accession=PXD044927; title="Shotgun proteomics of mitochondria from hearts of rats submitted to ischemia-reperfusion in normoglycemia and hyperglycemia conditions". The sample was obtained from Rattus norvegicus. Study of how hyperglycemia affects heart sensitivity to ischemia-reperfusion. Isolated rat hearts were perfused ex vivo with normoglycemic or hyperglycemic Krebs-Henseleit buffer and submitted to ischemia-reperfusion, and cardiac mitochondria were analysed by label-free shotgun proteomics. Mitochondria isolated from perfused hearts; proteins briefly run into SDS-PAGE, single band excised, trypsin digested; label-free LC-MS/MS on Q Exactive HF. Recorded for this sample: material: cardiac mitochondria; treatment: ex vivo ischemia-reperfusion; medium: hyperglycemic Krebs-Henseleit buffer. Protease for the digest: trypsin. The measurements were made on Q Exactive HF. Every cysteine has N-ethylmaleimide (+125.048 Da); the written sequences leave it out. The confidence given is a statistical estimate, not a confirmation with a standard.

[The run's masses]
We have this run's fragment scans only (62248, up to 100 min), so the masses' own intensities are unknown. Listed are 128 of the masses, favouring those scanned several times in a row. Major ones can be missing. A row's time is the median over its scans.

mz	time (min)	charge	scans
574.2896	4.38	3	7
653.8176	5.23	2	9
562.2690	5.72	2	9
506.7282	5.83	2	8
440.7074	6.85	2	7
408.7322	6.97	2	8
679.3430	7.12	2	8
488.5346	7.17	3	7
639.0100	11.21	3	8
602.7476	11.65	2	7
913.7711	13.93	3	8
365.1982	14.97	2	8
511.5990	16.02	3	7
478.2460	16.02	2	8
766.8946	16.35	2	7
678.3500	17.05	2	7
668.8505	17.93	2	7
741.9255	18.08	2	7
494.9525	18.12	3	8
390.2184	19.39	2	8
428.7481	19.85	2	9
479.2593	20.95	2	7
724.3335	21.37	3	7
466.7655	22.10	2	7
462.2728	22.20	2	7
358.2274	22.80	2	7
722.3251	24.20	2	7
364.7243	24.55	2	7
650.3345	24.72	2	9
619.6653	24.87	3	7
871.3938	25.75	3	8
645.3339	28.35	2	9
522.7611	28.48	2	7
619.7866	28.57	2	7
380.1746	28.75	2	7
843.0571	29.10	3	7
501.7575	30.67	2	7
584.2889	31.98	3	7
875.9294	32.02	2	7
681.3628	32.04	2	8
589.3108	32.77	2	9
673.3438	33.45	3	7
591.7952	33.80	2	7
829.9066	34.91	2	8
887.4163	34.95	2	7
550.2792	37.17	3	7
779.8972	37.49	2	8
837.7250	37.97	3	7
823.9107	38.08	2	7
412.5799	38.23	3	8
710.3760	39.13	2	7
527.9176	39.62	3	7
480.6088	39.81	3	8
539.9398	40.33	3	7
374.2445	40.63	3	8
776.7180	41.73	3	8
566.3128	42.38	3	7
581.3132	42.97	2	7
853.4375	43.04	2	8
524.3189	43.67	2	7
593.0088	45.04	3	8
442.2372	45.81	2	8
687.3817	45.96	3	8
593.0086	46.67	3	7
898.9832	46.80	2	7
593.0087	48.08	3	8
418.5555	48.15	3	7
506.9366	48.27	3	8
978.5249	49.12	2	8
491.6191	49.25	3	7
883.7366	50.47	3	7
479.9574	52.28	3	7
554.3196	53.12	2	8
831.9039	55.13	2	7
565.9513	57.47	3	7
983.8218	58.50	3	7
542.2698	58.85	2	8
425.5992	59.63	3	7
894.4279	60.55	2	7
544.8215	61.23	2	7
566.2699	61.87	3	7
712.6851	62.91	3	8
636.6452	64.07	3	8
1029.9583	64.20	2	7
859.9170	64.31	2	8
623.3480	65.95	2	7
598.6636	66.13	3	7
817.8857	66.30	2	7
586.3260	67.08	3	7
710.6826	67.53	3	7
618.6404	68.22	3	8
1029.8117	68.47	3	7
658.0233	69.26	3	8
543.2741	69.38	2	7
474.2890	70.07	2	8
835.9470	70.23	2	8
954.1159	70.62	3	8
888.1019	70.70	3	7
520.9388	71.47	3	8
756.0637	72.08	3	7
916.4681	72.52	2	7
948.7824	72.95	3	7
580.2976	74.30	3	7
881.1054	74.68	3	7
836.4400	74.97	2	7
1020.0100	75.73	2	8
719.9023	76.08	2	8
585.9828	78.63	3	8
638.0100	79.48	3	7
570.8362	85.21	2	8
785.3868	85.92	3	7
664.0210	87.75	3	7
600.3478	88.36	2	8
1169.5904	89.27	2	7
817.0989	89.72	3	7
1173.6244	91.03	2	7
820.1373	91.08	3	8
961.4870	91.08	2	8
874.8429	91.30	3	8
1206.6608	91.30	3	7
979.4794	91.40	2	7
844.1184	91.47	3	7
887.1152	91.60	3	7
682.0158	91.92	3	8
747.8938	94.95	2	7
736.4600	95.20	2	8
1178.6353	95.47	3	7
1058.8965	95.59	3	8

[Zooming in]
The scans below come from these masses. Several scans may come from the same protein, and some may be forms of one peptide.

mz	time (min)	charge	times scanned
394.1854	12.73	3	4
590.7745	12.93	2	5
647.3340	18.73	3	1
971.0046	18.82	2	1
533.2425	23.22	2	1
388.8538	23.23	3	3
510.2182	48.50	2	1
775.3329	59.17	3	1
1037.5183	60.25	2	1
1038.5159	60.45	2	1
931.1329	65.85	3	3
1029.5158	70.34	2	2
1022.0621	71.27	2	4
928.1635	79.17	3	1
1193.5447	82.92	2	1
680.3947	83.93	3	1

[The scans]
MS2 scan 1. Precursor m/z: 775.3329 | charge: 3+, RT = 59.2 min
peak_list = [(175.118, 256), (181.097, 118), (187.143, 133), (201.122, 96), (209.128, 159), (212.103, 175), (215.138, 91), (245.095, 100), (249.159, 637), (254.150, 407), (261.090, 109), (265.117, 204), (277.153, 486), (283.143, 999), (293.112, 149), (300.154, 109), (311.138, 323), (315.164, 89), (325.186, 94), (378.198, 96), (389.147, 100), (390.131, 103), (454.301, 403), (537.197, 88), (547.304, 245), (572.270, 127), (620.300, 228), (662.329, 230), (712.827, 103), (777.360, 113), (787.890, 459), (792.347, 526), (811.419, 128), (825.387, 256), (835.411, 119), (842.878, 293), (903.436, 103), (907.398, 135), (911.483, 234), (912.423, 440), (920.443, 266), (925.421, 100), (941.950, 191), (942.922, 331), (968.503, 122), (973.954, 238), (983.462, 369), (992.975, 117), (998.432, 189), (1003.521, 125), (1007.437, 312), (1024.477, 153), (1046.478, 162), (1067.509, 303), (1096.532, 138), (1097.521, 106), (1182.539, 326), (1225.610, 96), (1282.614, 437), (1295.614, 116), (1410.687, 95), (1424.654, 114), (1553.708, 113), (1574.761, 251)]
Peak labels: 175.12 is y1+ +R, 620.30 is y5+, 792.35 is y7+ +GD, 920.44 is y8+ +K, 1067.51 is y9+ +F, 1182.54 is y10+ +D, 1295.61 is y11+ +L, 1424.65 is y12+ +E, 712.83 is y12++, 1553.71 is y13+ +E, 777.36 is y13++, 842.88 is y14++ +M, 907.40 is y15++ +E, 942.92 is y16++ +A, 1007.44 is y17++ +E, 311.14 is b2+ +FY, 998.43 is y17-H2O++, 283.14 is a2+, 390.13 is EME internal
Proposed peptides:
1) FYEAEMEELDFKGDTEQSR (0.90)
Protein: Serpin B6 (Serpinb6a, A0ABK0LM84)
Further peaks fit a co-eluting peptide: IYTPM[Oxidation]EYKGELASYDMQLR, charge 3, m/z 775.36; its peaks: 277.15 is b2+, 547.30 is y4+, 662.33 is y5+, 825.39 is y6+, 912.42 is y7+, 983.46 is y8+, 1282.61 is y11+

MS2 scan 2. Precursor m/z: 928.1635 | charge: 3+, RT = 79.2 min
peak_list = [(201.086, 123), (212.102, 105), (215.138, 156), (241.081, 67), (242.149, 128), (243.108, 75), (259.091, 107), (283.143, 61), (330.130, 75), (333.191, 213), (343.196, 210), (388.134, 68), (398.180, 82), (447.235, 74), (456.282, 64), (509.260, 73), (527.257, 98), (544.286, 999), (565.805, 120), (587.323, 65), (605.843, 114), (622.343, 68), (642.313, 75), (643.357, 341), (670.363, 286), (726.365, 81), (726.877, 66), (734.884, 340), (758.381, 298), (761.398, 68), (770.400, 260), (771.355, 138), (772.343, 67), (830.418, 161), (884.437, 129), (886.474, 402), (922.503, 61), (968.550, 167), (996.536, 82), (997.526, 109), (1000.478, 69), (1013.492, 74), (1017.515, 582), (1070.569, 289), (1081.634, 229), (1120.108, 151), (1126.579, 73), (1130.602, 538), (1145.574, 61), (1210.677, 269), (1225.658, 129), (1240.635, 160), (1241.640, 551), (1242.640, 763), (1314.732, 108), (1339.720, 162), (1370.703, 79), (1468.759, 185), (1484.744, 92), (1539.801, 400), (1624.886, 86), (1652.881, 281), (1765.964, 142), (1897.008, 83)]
Peak labels: 333.19 is y2+ +WK, 447.24 is y3+ +N, 544.29 is y4+ +P, 643.36 is y5+ +V, 758.38 is y6+ +D, 886.47 is y7+ +K, 1017.52 is y8+ +M, 509.26 is y8++, 1130.60 is y9+ +I, 565.81 is y9++, 622.34 is y10++ +I, 1314.73 is y11+ +A, 215.14 is b2+ +TL, 343.20 is b3+ +Q, 456.28 is b4+ +I, 968.55 is b8+, 1081.63 is b9+ +L, 1210.68 is b10+ +E, 605.84 is b10++, 1339.72 is b11+ +E, 670.36 is b11++, 1468.76 is b12+ +E, 734.88 is b12++, 1539.80 is b13+ +A, 770.40 is b13++, 1652.88 is b14+ +I, 1765.96 is b15+ +I, 1897.01 is b16+ +M, 1070.57 is b18++ +KD, 1120.11 is b19++ +V, 1225.66 is b21++ +PN, 527.26 is y4-NH3+, 726.37 is b12-NH3++, 761.40 is b13-H2O++, 1624.89 is a14+, 201.09 is EA internal, 212.10 is PN internal, 241.08 is EE-H2O internal, 242.15 is LQ internal, 259.09 is EE internal, 330.13 is EEA internal, 388.13 is EEE internal, 398.18 is PNW internal
Proposed peptides:
1) TLQILRENLEEEAIIMKDVPNWK (0.99)
Protein: NADH dehydrogenase [ubiquinone] 1 alpha subcomplex subunit 13 (Yjefn3, A0ABK0LD16)

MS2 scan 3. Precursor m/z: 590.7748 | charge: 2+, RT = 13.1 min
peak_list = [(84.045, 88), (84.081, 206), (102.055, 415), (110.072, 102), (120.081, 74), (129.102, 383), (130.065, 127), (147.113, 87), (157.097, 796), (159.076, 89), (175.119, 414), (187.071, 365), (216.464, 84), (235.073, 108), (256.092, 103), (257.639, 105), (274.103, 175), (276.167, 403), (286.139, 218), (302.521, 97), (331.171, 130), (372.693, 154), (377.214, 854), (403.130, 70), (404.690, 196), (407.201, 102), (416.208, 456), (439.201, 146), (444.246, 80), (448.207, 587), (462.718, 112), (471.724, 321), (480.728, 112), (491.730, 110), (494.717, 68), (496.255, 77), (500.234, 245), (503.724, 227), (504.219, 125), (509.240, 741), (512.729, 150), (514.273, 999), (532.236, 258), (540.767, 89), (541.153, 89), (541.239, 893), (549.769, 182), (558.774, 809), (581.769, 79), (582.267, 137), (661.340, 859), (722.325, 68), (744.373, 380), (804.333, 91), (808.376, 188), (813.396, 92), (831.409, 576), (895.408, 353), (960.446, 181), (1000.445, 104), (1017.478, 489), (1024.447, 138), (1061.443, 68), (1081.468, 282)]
Peak labels: 175.12 is y1+ +R, 276.17 is y2+ +T, 377.21 is y3+ +T, 514.27 is y4+ +H, 661.34 is y5+ +F, 331.17 is y5++, 808.38 is y6+ +M[Oxidation], 404.69 is y6++, 895.41 is y7+ +S, 448.21 is y7++, 1024.45 is y8+ +E, 512.73 is y8++, 1081.47 is y9+ +G, 541.24 is y9++, 157.10 is b2+ +VG, 286.14 is b3+ +E, 804.33 is b7+, 744.37 is y6-CH4SO+, 372.69 is y6-CH4SO++, 831.41 is y7-CH4SO+, 416.21 is y7-CH4SO++, 439.20 is y7-H2O++, 960.45 is y8-CH4SO+, 480.73 is y8-CH4SO++, 504.22 is y8-NH3++, 1017.48 is y9-CH4SO+, 509.24 is y9-CH4SO++, 532.24 is y9-H2O++, 494.72 is b9-H2O++, 129.10 is a2+, 558.77 is p-CH4SO++, 581.77 is p-H2O++, 159.08 is GE-CO internal, 187.07 is GE internal, 235.07 is SM[Oxidation] internal, 256.09 is GES-H2O internal, 274.10 is GES internal, 84.05 is imm E-H2O, 102.06 is imm E, 110.07 is imm H, 120.08 is imm F
Proposed peptides:
1) VGESM[Oxidation]FHTTR (0.99)
Protein: NADH dehydrogenase [ubiquinone] 1 alpha subcomplex subunit 13 (Yjefn3, A0ABK0LD16)

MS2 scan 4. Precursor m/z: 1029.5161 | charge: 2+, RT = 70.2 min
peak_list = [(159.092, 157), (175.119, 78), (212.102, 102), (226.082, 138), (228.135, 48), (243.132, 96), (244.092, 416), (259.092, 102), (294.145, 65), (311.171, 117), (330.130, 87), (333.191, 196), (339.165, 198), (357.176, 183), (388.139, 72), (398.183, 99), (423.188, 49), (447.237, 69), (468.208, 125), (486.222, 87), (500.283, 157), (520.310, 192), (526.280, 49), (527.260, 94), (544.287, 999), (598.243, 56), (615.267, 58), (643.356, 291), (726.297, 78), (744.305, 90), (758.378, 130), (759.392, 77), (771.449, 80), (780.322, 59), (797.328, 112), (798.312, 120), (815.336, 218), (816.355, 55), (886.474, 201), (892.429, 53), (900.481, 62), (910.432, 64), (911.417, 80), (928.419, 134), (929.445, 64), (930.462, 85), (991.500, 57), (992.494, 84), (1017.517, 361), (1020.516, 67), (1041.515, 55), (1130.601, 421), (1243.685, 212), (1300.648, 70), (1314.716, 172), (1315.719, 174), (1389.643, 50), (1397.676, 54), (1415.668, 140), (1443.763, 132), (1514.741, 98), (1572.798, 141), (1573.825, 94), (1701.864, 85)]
Relative to scan 2, this peptide measures about 724.45 Da lighter. Shared peaks include that scan's y3+, y4+, y5+, y6+, y7+, y8+, y9+ and y11+. Moved by the same mass: scan 2's b8+ to 244.09 (b2+ here), b9+ to 357.18 (b3+ here), b10+ to 486.22 (b4+ here), b11+ to 615.27 (b5+ here), b12+ to 744.31 (b6+ here).
Peak labels: 333.19 is y2+ +WK, 447.24 is y3+ +N, 544.29 is y4+ +P, 643.36 is y5+ +V, 758.38 is y6+ +D, 886.47 is y7+ +K, 1017.52 is y8+ +M, 1130.60 is y9+ +I, 1243.69 is y10+ +I, 1314.72 is y11+ +A, 1443.76 is y12+ +E, 1572.80 is y13+ +E, 1701.86 is y14+ +E, 244.09 is b2+ +EN, 357.18 is b3+ +L, 486.22 is b4+ +E, 615.27 is b5+ +E, 744.31 is b6+ +E, 815.34 is b7+ +A, 928.42 is b8+ +I, 1041.52 is b9+ +I, 1300.65 is b11+ +MK, 1415.67 is b12+ +D, 1514.74 is b13+ +V, 526.28 is y4-H2O+, 527.26 is y4-NH3+, 226.08 is b2-H2O+, 339.17 is b3-H2O+, 468.21 is b4-H2O+, 598.24 is b5-NH3+, 726.30 is b6-H2O+, 797.33 is b7-H2O+, 798.31 is b7-NH3+, 1397.68 is b12-H2O+, 1020.52 is p-H2O++, 212.10 is PN internal, 228.14 is NL internal, 243.13 is LE internal, 259.09 is EE internal, 311.17 is VPN internal, 330.13 is EEA internal, 398.18 is PNW internal, 159.09 is imm W, 1315.72 is y11+ 13C
Proposed peptides:
1) ENLEEEAIIMKDVPNWK (0.99)
Protein: NADH dehydrogenase [ubiquinone] 1 alpha subcomplex subunit 13 (Yjefn3, A0ABK0LD16)

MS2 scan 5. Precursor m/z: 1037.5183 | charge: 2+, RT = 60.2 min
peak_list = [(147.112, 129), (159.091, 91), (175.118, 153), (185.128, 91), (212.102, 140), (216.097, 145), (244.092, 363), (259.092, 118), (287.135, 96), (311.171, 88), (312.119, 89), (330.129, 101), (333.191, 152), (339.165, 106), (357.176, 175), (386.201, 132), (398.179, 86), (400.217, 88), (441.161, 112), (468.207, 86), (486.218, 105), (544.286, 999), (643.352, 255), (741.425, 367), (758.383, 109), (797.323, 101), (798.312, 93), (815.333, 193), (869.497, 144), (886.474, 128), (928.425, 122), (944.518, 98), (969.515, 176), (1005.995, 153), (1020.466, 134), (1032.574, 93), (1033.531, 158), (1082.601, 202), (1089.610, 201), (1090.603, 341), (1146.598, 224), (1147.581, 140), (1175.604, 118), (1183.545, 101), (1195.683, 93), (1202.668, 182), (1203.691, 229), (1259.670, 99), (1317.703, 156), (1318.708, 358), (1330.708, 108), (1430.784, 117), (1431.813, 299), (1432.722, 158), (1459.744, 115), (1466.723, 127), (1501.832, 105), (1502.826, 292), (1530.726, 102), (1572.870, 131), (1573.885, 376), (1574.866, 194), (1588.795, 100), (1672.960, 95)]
Against scan 4, this peptide measures about 16.00 Da heavier. Shared peaks include that scan's b4+, b7+, b8+, y2+, y4+, y5+, y6+ and y7+. Shifted by that mass: scan 4's b13+ to 1530.73, y9+ to 1146.60, y10+ to 1259.67, y11+ to 1330.71, y12+ to 1459.74.
Peak labels: 147.11 is y1+ +K, 333.19 is y2+ +W, 544.29 is y4+ +PN, 643.35 is y5+ +V, 758.38 is y6+ +D, 886.47 is y7+ +K, 1146.60 is y9+ +IM[Oxidation], 1259.67 is y10+ +I, 1330.71 is y11+ +A, 1459.74 is y12+ +E, 1588.80 is y13+ +E, 244.09 is b2+ +EN, 357.18 is b3+ +L, 486.22 is b4+ +E, 815.33 is b7+ +EEA, 928.43 is b8+ +I, 1530.73 is b13+, 969.52 is y8-CH4SO+, 1082.60 is y9-CH4SO+, 1195.68 is y10-CH4SO+, 339.17 is b3-H2O+, 468.21 is b4-H2O+, 797.32 is b7-H2O+, 798.31 is b7-NH3+, 1466.72 is b13-CH4SO+, 216.10 is a2+, 311.17 is VPN internal, 312.12 is EEA-H2O internal, 330.13 is EEA internal, 398.18 is PNW internal, 159.09 is imm W
Proposed peptides:
1) ENLEEEAIIM[Oxidation]KDVPNWK (0.90)
Protein: NADH dehydrogenase [ubiquinone] 1 alpha subcomplex subunit 13 (Yjefn3, A0ABK0LD16)
Further peaks fit a co-eluting peptide: IASQVAALDLGYKPGVEAIR, charge 2, m/z 1036.08; its peaks: 175.12 is y1+, 185.13 is b2+, 400.22 is b4+, 741.43 is y7+, 1032.57 is y9+, 1317.70 is y12+, 1501.83 is y14+, 1572.87 is y15+

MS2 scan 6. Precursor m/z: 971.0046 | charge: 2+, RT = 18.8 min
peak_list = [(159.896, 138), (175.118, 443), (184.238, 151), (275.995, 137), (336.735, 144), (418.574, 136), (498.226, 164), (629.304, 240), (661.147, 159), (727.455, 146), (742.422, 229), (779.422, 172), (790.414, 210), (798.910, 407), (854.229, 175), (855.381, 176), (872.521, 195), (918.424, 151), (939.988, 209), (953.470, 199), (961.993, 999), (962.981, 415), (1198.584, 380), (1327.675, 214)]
Peak labels: 175.12 is y1+ +R, 629.30 is y5+, 855.38 is y7+ +PE, 1198.58 is y10+ +PFV, 798.91 is y13++ +NRK, 742.42 is b6+, 498.23 is y4-NH3+, 790.41 is y13-NH3++, 961.99 is p-NH3++
Proposed peptides:
1) LTENRKPFVPENNPER as its M+1 isotope (0.80)
2) none of these (0.20)
Protein: Surfeit locus protein 1 (Surf1, Q9QXU2), if the peptide is right

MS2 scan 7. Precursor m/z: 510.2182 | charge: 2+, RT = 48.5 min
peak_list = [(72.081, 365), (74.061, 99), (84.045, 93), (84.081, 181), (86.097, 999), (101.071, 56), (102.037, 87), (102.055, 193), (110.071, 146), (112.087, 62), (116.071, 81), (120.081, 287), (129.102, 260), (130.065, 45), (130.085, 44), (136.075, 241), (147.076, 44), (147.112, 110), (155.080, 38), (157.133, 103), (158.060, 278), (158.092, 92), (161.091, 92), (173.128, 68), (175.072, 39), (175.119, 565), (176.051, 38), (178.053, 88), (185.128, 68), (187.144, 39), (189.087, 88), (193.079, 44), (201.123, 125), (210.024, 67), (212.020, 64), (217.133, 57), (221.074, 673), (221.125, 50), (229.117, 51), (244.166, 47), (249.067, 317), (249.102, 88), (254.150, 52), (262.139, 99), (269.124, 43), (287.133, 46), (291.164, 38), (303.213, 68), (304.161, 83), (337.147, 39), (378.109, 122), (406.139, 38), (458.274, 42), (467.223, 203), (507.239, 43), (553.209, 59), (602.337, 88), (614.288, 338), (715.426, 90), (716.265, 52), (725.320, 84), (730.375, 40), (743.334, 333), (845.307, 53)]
Peak labels: no assignments
Proposed peptides: unknown

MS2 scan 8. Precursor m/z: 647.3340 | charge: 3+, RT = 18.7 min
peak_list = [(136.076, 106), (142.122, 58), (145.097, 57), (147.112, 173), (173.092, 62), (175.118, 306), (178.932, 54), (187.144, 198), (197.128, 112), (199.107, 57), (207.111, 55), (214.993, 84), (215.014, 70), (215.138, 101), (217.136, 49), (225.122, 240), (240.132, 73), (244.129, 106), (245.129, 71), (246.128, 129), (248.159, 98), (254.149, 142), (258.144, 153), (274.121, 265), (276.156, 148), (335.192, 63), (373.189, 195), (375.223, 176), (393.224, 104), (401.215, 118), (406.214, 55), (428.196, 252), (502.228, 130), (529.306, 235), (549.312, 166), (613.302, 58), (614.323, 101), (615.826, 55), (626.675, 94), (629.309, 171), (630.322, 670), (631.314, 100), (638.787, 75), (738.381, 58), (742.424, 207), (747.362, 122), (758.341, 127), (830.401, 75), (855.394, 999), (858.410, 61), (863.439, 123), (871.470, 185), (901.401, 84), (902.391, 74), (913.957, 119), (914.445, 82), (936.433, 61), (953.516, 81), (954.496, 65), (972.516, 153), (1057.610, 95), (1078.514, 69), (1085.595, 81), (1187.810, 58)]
Peak labels: 175.12 is y1+ +R, 401.22 is y3+ +PE, 629.31 is y5+ +NN, 758.34 is y6+ +E, 855.39 is y7+ +P, 428.20 is y7++, 863.44 is y14++, 913.96 is y15++ +T, 215.14 is b2+ +LT, 614.32 is b5+ +ENR, 742.42 is b6+ +K, 1085.60 is b9+ +PFV, 197.13 is b2-H2O+, 187.14 is a2+, 1057.61 is a9+
Proposed peptides:
1) LTENRKPFVPENNPER (0.90)
Protein: Surfeit locus protein 1 (Surf1, Q9QXU2)

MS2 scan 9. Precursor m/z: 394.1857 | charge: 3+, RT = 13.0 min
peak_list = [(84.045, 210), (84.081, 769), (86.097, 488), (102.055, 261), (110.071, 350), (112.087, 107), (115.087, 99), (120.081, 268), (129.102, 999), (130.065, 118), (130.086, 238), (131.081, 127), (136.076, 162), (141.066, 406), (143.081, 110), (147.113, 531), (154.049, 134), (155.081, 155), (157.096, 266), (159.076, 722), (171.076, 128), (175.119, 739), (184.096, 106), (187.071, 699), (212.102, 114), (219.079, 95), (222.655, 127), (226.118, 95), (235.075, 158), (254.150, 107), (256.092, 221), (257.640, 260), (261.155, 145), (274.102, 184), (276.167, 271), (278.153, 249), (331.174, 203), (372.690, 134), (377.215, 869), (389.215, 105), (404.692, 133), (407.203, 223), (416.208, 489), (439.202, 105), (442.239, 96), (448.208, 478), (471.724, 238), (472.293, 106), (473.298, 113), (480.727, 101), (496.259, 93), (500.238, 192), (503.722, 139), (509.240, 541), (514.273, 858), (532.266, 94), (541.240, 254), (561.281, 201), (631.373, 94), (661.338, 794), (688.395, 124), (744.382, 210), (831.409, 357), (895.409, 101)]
Same neutral mass as scan 3, in a different charge state and at about the same time. Recurring here: scan 3's y3+, y4+, y5+, y5++, y6++, y7+, y7++ and y9++.
Peak labels: 175.12 is y1+ +R, 276.17 is y2+ +T, 377.22 is y3+ +T, 514.27 is y4+ +H, 257.64 is y4++, 661.34 is y5+ +F, 331.17 is y5++, 404.69 is y6++ +M[Oxidation], 895.41 is y7+ +S, 448.21 is y7++, 541.24 is y9++ +GE, 157.10 is b2+ +VG, 503.72 is b9++, 496.26 is y4-H2O+, 744.38 is y6-CH4SO+, 372.69 is y6-CH4SO++, 831.41 is y7-CH4SO+, 416.21 is y7-CH4SO++, 439.20 is y7-H2O++, 509.24 is y9-CH4SO++, 129.10 is a2+, 159.08 is GE-CO internal, 187.07 is GE internal, 235.08 is SM[Oxidation] internal, 256.09 is GES-H2O internal, 274.10 is GES internal, 84.05 is imm E-H2O, 102.06 is imm E, 110.07 is imm H, 112.09 is imm R-NH3, 120.08 is imm F
Proposed peptides:
1) VGESM[Oxidation]FHTTR (0.99)
Protein: NADH dehydrogenase [ubiquinone] 1 alpha subcomplex subunit 13 (Yjefn3, A0ABK0LD16)

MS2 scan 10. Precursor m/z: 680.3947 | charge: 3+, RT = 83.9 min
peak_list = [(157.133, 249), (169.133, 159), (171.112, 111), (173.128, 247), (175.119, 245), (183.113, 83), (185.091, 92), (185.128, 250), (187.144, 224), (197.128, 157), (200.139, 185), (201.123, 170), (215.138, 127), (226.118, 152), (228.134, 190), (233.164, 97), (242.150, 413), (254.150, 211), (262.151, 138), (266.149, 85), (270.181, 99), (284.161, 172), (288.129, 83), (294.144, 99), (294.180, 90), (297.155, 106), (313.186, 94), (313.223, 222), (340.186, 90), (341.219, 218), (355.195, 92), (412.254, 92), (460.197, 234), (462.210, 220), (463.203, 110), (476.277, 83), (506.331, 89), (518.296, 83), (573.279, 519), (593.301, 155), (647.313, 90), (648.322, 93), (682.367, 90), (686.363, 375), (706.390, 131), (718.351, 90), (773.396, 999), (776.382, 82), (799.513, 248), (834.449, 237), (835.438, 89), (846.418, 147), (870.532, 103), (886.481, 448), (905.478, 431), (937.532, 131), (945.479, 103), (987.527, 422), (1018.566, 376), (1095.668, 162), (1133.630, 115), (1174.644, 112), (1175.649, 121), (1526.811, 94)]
Peak labels: no assignments
Proposed peptides: no peptide assigned
A peptide near this m/z would explain some peaks: APPSFFAQVPQAPPVLVFK, charge 3, m/z 680.71; its peaks: 266.15 is b3+, 294.18 is y2+, 506.33 is y4+, 718.35 is b7+, 799.51 is y7+, 846.42 is b8+, 945.48 is b9+

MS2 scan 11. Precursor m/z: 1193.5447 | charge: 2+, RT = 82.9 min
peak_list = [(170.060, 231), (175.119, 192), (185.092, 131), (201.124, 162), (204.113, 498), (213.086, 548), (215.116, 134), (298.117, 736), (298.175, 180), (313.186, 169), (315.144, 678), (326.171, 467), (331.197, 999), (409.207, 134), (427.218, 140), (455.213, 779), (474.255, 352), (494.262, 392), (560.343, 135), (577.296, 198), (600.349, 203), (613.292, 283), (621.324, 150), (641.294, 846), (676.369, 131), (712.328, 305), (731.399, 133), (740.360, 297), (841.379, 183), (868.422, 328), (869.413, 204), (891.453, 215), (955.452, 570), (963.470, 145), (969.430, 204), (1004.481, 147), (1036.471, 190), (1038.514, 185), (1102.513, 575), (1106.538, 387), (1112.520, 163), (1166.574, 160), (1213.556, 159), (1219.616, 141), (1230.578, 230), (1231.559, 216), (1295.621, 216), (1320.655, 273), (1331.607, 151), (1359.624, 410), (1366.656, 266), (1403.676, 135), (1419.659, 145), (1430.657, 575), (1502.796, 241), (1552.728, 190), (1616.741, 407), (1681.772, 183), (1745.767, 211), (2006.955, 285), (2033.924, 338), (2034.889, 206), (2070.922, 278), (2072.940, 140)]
Peak labels: 331.20 is y3+ +PSK, 494.26 is y4+ +Y, 641.29 is y5+ +M[Oxidation], 740.36 is y6+ +V, 868.42 is y8+ +GA, 955.45 is y9+ +S, 1102.51 is y10+ +F, 1230.58 is y11+ +Q, 1359.62 is y12+ +E, 1616.74 is y14+ +WA, 1745.77 is y15+ +E, 2070.92 is y18+ +PDI, 315.14 is b2+ +WQ, 313.19 is y3-H2O+, 577.30 is y5-CH4SO+, 676.37 is y6-CH4SO+, 891.45 is y9-CH4SO+, 1166.57 is y11-CH4SO+, 1213.56 is y11-NH3+, 1295.62 is y12-CH4SO+, 1366.66 is y13-CH4SO+, 1552.73 is y14-CH4SO+, 1681.77 is y15-CH4SO+, 2006.96 is y18-CH4SO+, 298.12 is b2-NH3+, 185.09 is PS internal, 213.09 is PD internal, 326.17 is PDI internal, 455.21 is PDIE internal, 712.33 is PDIEWA internal
Proposed peptides:
1) WQPDIEWAEQFSGAVM[Oxidation]YPSK as its M+1 isotope (0.99)
Protein: NADH dehydrogenase [ubiquinone] iron-sulfur protein 2, mitochondrial (Ndufs2, Q641Y2)

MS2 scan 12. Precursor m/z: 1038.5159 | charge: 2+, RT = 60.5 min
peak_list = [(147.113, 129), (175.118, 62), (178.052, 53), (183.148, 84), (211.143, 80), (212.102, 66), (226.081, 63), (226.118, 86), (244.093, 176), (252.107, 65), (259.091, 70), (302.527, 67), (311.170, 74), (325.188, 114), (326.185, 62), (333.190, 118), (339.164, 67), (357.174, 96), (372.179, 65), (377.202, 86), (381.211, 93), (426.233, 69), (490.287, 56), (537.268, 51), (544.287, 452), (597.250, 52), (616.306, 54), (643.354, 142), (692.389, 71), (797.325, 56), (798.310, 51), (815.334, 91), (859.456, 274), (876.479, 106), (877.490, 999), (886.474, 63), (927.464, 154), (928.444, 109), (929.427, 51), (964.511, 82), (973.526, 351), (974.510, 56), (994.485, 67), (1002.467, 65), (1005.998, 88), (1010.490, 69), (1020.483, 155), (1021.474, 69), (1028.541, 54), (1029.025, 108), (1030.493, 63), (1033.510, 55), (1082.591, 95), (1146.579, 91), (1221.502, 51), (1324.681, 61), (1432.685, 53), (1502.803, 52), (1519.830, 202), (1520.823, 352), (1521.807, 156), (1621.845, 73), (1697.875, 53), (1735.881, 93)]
Peak labels: 147.11 is y1+ +K, 333.19 is y2+ +W, 544.29 is y4+ +PN, 643.35 is y5+ +V, 886.47 is y7+ +KD, 1033.51 is y8+ +M[Oxidation], 1146.58 is y9+ +I, 244.09 is b2+ +EN, 357.17 is b3+ +L, 815.33 is b7+, 1082.59 is y9-CH4SO+, 226.08 is b2-H2O+, 339.16 is b3-H2O+, 597.25 is b5-H2O+, 797.33 is b7-H2O+, 798.31 is b7-NH3+, 311.17 is VPN internal
Proposed peptides:
1) ENLEEEAIIM[Oxidation]KDVPNWK as its M+2 isotope (0.99)
Protein: NADH dehydrogenase [ubiquinone] 1 alpha subcomplex subunit 13 (Yjefn3, A0ABK0LD16)

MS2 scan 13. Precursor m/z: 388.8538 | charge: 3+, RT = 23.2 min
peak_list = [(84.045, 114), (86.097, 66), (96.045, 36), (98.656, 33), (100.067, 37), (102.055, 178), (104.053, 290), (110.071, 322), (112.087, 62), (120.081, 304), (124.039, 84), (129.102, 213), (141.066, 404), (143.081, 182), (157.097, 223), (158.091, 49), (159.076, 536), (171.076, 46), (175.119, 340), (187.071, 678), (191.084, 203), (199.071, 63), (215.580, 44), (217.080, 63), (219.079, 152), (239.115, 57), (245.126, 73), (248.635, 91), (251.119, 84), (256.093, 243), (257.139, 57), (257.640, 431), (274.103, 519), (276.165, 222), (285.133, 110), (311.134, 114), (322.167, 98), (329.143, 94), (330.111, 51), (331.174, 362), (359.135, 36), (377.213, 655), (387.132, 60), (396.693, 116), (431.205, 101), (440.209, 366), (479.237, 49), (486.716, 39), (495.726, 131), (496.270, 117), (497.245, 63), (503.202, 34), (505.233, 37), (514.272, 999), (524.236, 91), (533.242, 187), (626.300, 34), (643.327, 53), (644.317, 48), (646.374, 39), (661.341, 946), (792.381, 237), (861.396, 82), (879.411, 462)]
Against scan 3, this peptide measures about 16.00 Da lighter. The peaks in common include that scan's b2+, y1+, y2+, y3+, y4+, y5+ and y5++. Moved by the same mass, divided by the ion's charge: that scan's y6+ to 792.38, y6++ to 396.69, y7+ to 879.41, y7++ to 440.21, y9++ to 533.24.
Peak labels: 175.12 is y1+ +R, 276.17 is y2+ +T, 377.21 is y3+ +T, 514.27 is y4+ +H, 257.64 is y4++, 661.34 is y5+ +F, 331.17 is y5++, 792.38 is y6+ +M, 396.69 is y6++, 879.41 is y7+ +S, 440.21 is y7++, 533.24 is y9++ +GE, 157.10 is b2+ +VG, 158.09 is y1-NH3+, 497.25 is y4-NH3+, 248.64 is y4-H2O++, 643.33 is y5-H2O+, 644.32 is y5-NH3+, 322.17 is y5-H2O++, 861.40 is y7-H2O+, 431.21 is y7-H2O++, 524.24 is y9-H2O++, 486.72 is b9-H2O++, 129.10 is a2+, 159.08 is GE-CO internal, 187.07 is GE internal, 191.08 is SM-CO internal, 199.07 is ES-H2O internal, 217.08 is ES internal, 219.08 is SM internal, 239.12 is HT internal, 256.09 is GES-H2O internal, 257.14 is FH-CO internal, 274.10 is GES internal, 285.13 is FH internal, 84.05 is imm E-H2O, 102.06 is imm E, 104.05 is imm M, 110.07 is imm H, 112.09 is imm R-NH3, 120.08 is imm F
Proposed peptides:
1) VGESMFHTTR (0.99)
Protein: NADH dehydrogenase [ubiquinone] 1 alpha subcomplex subunit 13 (Yjefn3, A0ABK0LD16)

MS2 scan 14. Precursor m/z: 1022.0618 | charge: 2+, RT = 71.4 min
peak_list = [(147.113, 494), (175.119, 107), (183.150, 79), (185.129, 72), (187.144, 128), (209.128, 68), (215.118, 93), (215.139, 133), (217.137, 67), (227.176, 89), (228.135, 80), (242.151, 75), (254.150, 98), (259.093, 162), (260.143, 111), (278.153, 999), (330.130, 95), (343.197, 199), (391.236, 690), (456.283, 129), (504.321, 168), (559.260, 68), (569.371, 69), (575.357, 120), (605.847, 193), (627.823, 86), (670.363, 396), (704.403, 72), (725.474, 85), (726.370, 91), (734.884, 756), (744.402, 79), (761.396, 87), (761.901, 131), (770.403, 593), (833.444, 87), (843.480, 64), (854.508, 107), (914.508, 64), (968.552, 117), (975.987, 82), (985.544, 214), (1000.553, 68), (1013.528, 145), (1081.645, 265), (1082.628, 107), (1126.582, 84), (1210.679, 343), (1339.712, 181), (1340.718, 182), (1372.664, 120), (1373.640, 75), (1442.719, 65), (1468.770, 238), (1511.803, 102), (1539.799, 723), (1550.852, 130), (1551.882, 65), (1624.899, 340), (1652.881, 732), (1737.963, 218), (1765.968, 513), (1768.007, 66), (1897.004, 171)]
Against scan 2, the neutral mass is about 739.36 Da lighter. Shared peaks include scan 2's b11++, b12+, b12++, b13+, b13++, b14+, b15+ and b16+. Shifted by that mass: scan 2's y7+ to 147.11 (y1+ here), y8+ to 278.15 (y2+ here), y9+ to 391.24 (y3+ here).
Peak labels: 147.11 is y1+ +K, 278.15 is y2+ +M, 391.24 is y3+ +I, 504.32 is y4+ +I, 575.36 is y5+ +A, 704.40 is y6+ +E, 833.44 is y7+ +E, 215.14 is b2+ +TL, 343.20 is b3+ +Q, 456.28 is b4+ +I, 569.37 is b5+ +L, 854.51 is b7+ +RE, 968.55 is b8+ +N, 1081.65 is b9+ +L, 1210.68 is b10+ +E, 605.85 is b10++, 1339.71 is b11+ +E, 670.36 is b11++, 1468.77 is b12+ +E, 734.88 is b12++, 1539.80 is b13+ +A, 770.40 is b13++, 1652.88 is b14+ +I, 1765.97 is b15+ +I, 1897.00 is b16+ +M, 260.14 is y2-H2O+, 726.37 is b12-NH3++, 761.40 is b13-H2O++, 187.14 is a2+, 1511.80 is a13+, 1624.90 is a14+, 1737.96 is a15+, 185.13 is AI internal, 227.18 is IL internal, 228.14 is NL internal, 242.15 is LQ internal, 259.09 is EE internal, 330.13 is EEA internal, 761.90 is b13-H2O++ 13C, 1340.72 is b11+ 13C
Proposed peptides:
1) TLQILRENLEEEAIIMK (0.99)
Protein: NADH dehydrogenase [ubiquinone] 1 alpha subcomplex subunit 13 (Yjefn3, A0ABK0LD16)

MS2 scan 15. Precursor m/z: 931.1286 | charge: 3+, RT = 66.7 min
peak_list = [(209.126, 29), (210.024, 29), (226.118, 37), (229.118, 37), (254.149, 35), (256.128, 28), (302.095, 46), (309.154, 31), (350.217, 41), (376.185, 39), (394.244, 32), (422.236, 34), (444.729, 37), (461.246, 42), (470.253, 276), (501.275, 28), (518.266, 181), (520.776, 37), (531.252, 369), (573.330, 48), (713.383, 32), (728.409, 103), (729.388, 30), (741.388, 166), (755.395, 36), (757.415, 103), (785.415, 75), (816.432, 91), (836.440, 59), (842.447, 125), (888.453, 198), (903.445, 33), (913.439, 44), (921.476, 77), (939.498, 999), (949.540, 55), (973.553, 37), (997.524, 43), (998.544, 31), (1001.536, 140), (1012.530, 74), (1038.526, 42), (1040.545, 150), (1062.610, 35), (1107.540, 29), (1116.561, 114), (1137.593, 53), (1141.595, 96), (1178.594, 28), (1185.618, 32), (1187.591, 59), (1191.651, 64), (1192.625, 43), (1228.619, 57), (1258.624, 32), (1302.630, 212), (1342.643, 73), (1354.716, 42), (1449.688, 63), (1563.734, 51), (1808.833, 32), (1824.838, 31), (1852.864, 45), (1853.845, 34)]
Peak labels: 461.25 is y4+, 518.27 is y5+ +G, 728.41 is y7+ +PI, 785.42 is y8+ +G, 842.45 is y9+ +G, 939.50 is y10+ +P, 470.25 is y10++, 1040.55 is y11+ +T, 520.78 is y11++, 1141.60 is y12+ +T, 1228.62 is y13+ +S, 531.25 is b5+, 741.39 is b7+ +PI, 888.45 is b8+ +F, 444.73 is b8++, 1001.54 is b9+ +I, 501.28 is b9++, 1116.56 is b10+ +D, 1187.59 is b11+ +A, 1302.63 is b12+ +D, 1449.69 is b13+ +F, 1563.73 is b14+ +N, 1852.86 is b17+ +STT, 921.48 is y10-H2O+, 229.12 is ID internal, 256.13 is TPG internal, 302.10 is DAD internal, 309.15 is PGGP internal, 376.19 is FID internal, 422.24 is PGGPI internal
Proposed peptides:
1) RTGTDPIFIDADFNSTTPGGPIGGQTR (0.99)
Protein: Surfeit locus protein 1 (Surf1, Q9QXU2)

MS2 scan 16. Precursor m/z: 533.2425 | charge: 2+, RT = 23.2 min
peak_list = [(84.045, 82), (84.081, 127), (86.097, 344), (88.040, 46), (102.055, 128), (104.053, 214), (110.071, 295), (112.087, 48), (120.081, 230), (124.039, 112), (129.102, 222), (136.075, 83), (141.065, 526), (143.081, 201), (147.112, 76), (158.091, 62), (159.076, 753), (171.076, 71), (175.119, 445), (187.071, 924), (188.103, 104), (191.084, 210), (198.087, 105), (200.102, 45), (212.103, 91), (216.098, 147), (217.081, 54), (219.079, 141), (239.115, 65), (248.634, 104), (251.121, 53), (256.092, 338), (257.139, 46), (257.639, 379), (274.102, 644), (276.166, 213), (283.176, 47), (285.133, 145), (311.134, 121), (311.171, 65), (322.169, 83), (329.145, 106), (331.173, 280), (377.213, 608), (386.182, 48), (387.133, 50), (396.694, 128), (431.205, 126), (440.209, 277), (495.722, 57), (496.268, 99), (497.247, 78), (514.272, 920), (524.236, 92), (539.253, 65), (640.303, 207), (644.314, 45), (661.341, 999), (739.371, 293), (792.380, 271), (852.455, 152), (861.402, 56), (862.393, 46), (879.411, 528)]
Compared with scan 13, this peptide measures about 99.07 Da lighter. Recurring here: scan 13's y4+, y4++, y5+, y5++, y6+, y6++, y7+ and y7++.
Peak labels: 175.12 is y1+ +R, 276.17 is y2+ +T, 377.21 is y3+ +T, 514.27 is y4+ +H, 257.64 is y4++, 661.34 is y5+ +F, 331.17 is y5++, 792.38 is y6+ +M, 396.69 is y6++, 879.41 is y7+ +S, 440.21 is y7++, 187.07 is b2+ +GE, 274.10 is b3+ +S, 158.09 is y1-NH3+, 497.25 is y4-NH3+, 248.63 is y4-H2O++, 644.31 is y5-NH3+, 322.17 is y5-H2O++, 861.40 is y7-H2O+, 431.21 is y7-H2O++, 495.72 is y8-H2O++, 256.09 is b3-H2O+, 387.13 is b4-H2O+, 159.08 is a2+, 524.24 is p-H2O++, 191.08 is SM-CO internal, 217.08 is ES internal, 219.08 is SM internal, 239.12 is HT internal, 257.14 is FH-CO internal, 285.13 is FH internal, 386.18 is FHT internal, 84.05 is imm E-H2O, 102.06 is imm E, 104.05 is imm M, 110.07 is imm H, 112.09 is imm R-NH3, 120.08 is imm F
Proposed peptides:
1) GESMFHTTR (0.99)
Protein: NADH dehydrogenase [ubiquinone] 1 alpha subcomplex subunit 13 (Yjefn3, A0ABK0LD16)

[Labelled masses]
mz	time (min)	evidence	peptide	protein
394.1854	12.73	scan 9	VGESM[Oxidation]FHTTR	Yjefn3
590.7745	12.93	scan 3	VGESM[Oxidation]FHTTR	Yjefn3
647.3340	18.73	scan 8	LTENRKPFVPENNPER	Surf1
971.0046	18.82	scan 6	LTENRKPFVPENNPER as its M+1 isotope (uncertain)	Surf1, if the peptide is right
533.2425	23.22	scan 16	GESMFHTTR	Yjefn3
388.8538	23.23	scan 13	VGESMFHTTR	Yjefn3
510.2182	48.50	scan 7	unknown	-
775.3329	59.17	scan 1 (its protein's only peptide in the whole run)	FYEAEMEELDFKGDTEQSR	Serpinb6a (rests on one peptide)
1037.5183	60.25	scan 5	ENLEEEAIIM[Oxidation]KDVPNWK	Yjefn3
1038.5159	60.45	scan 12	ENLEEEAIIM[Oxidation]KDVPNWK as its M+2 isotope	Yjefn3
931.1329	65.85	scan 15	RTGTDPIFIDADFNSTTPGGPIGGQTR	Surf1
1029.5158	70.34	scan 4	ENLEEEAIIMKDVPNWK	Yjefn3
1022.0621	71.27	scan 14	TLQILRENLEEEAIIMK	Yjefn3
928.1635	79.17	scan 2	TLQILRENLEEEAIIMKDVPNWK	Yjefn3
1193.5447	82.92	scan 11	WQPDIEWAEQFSGAVM[Oxidation]YPSK as its M+1 isotope	Ndufs2
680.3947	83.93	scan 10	unknown	-

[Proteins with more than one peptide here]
- Scans 2, 3, 4, 5, 9, 12, 13, 14 and 16: 5 peptides of NADH dehydrogenase [ubiquinone] 1 alpha subcomplex subunit 13 (Yjefn3, A0ABK0LD16). These scans cover residues 83-115 of its 312 residues.
- Scans 8 and 15: 2 peptides of Surfeit locus protein 1 (Surf1, Q9QXU2). These scans cover residues 215-230 and 244-270 of its 306 residues. Scan 6 may belong here too.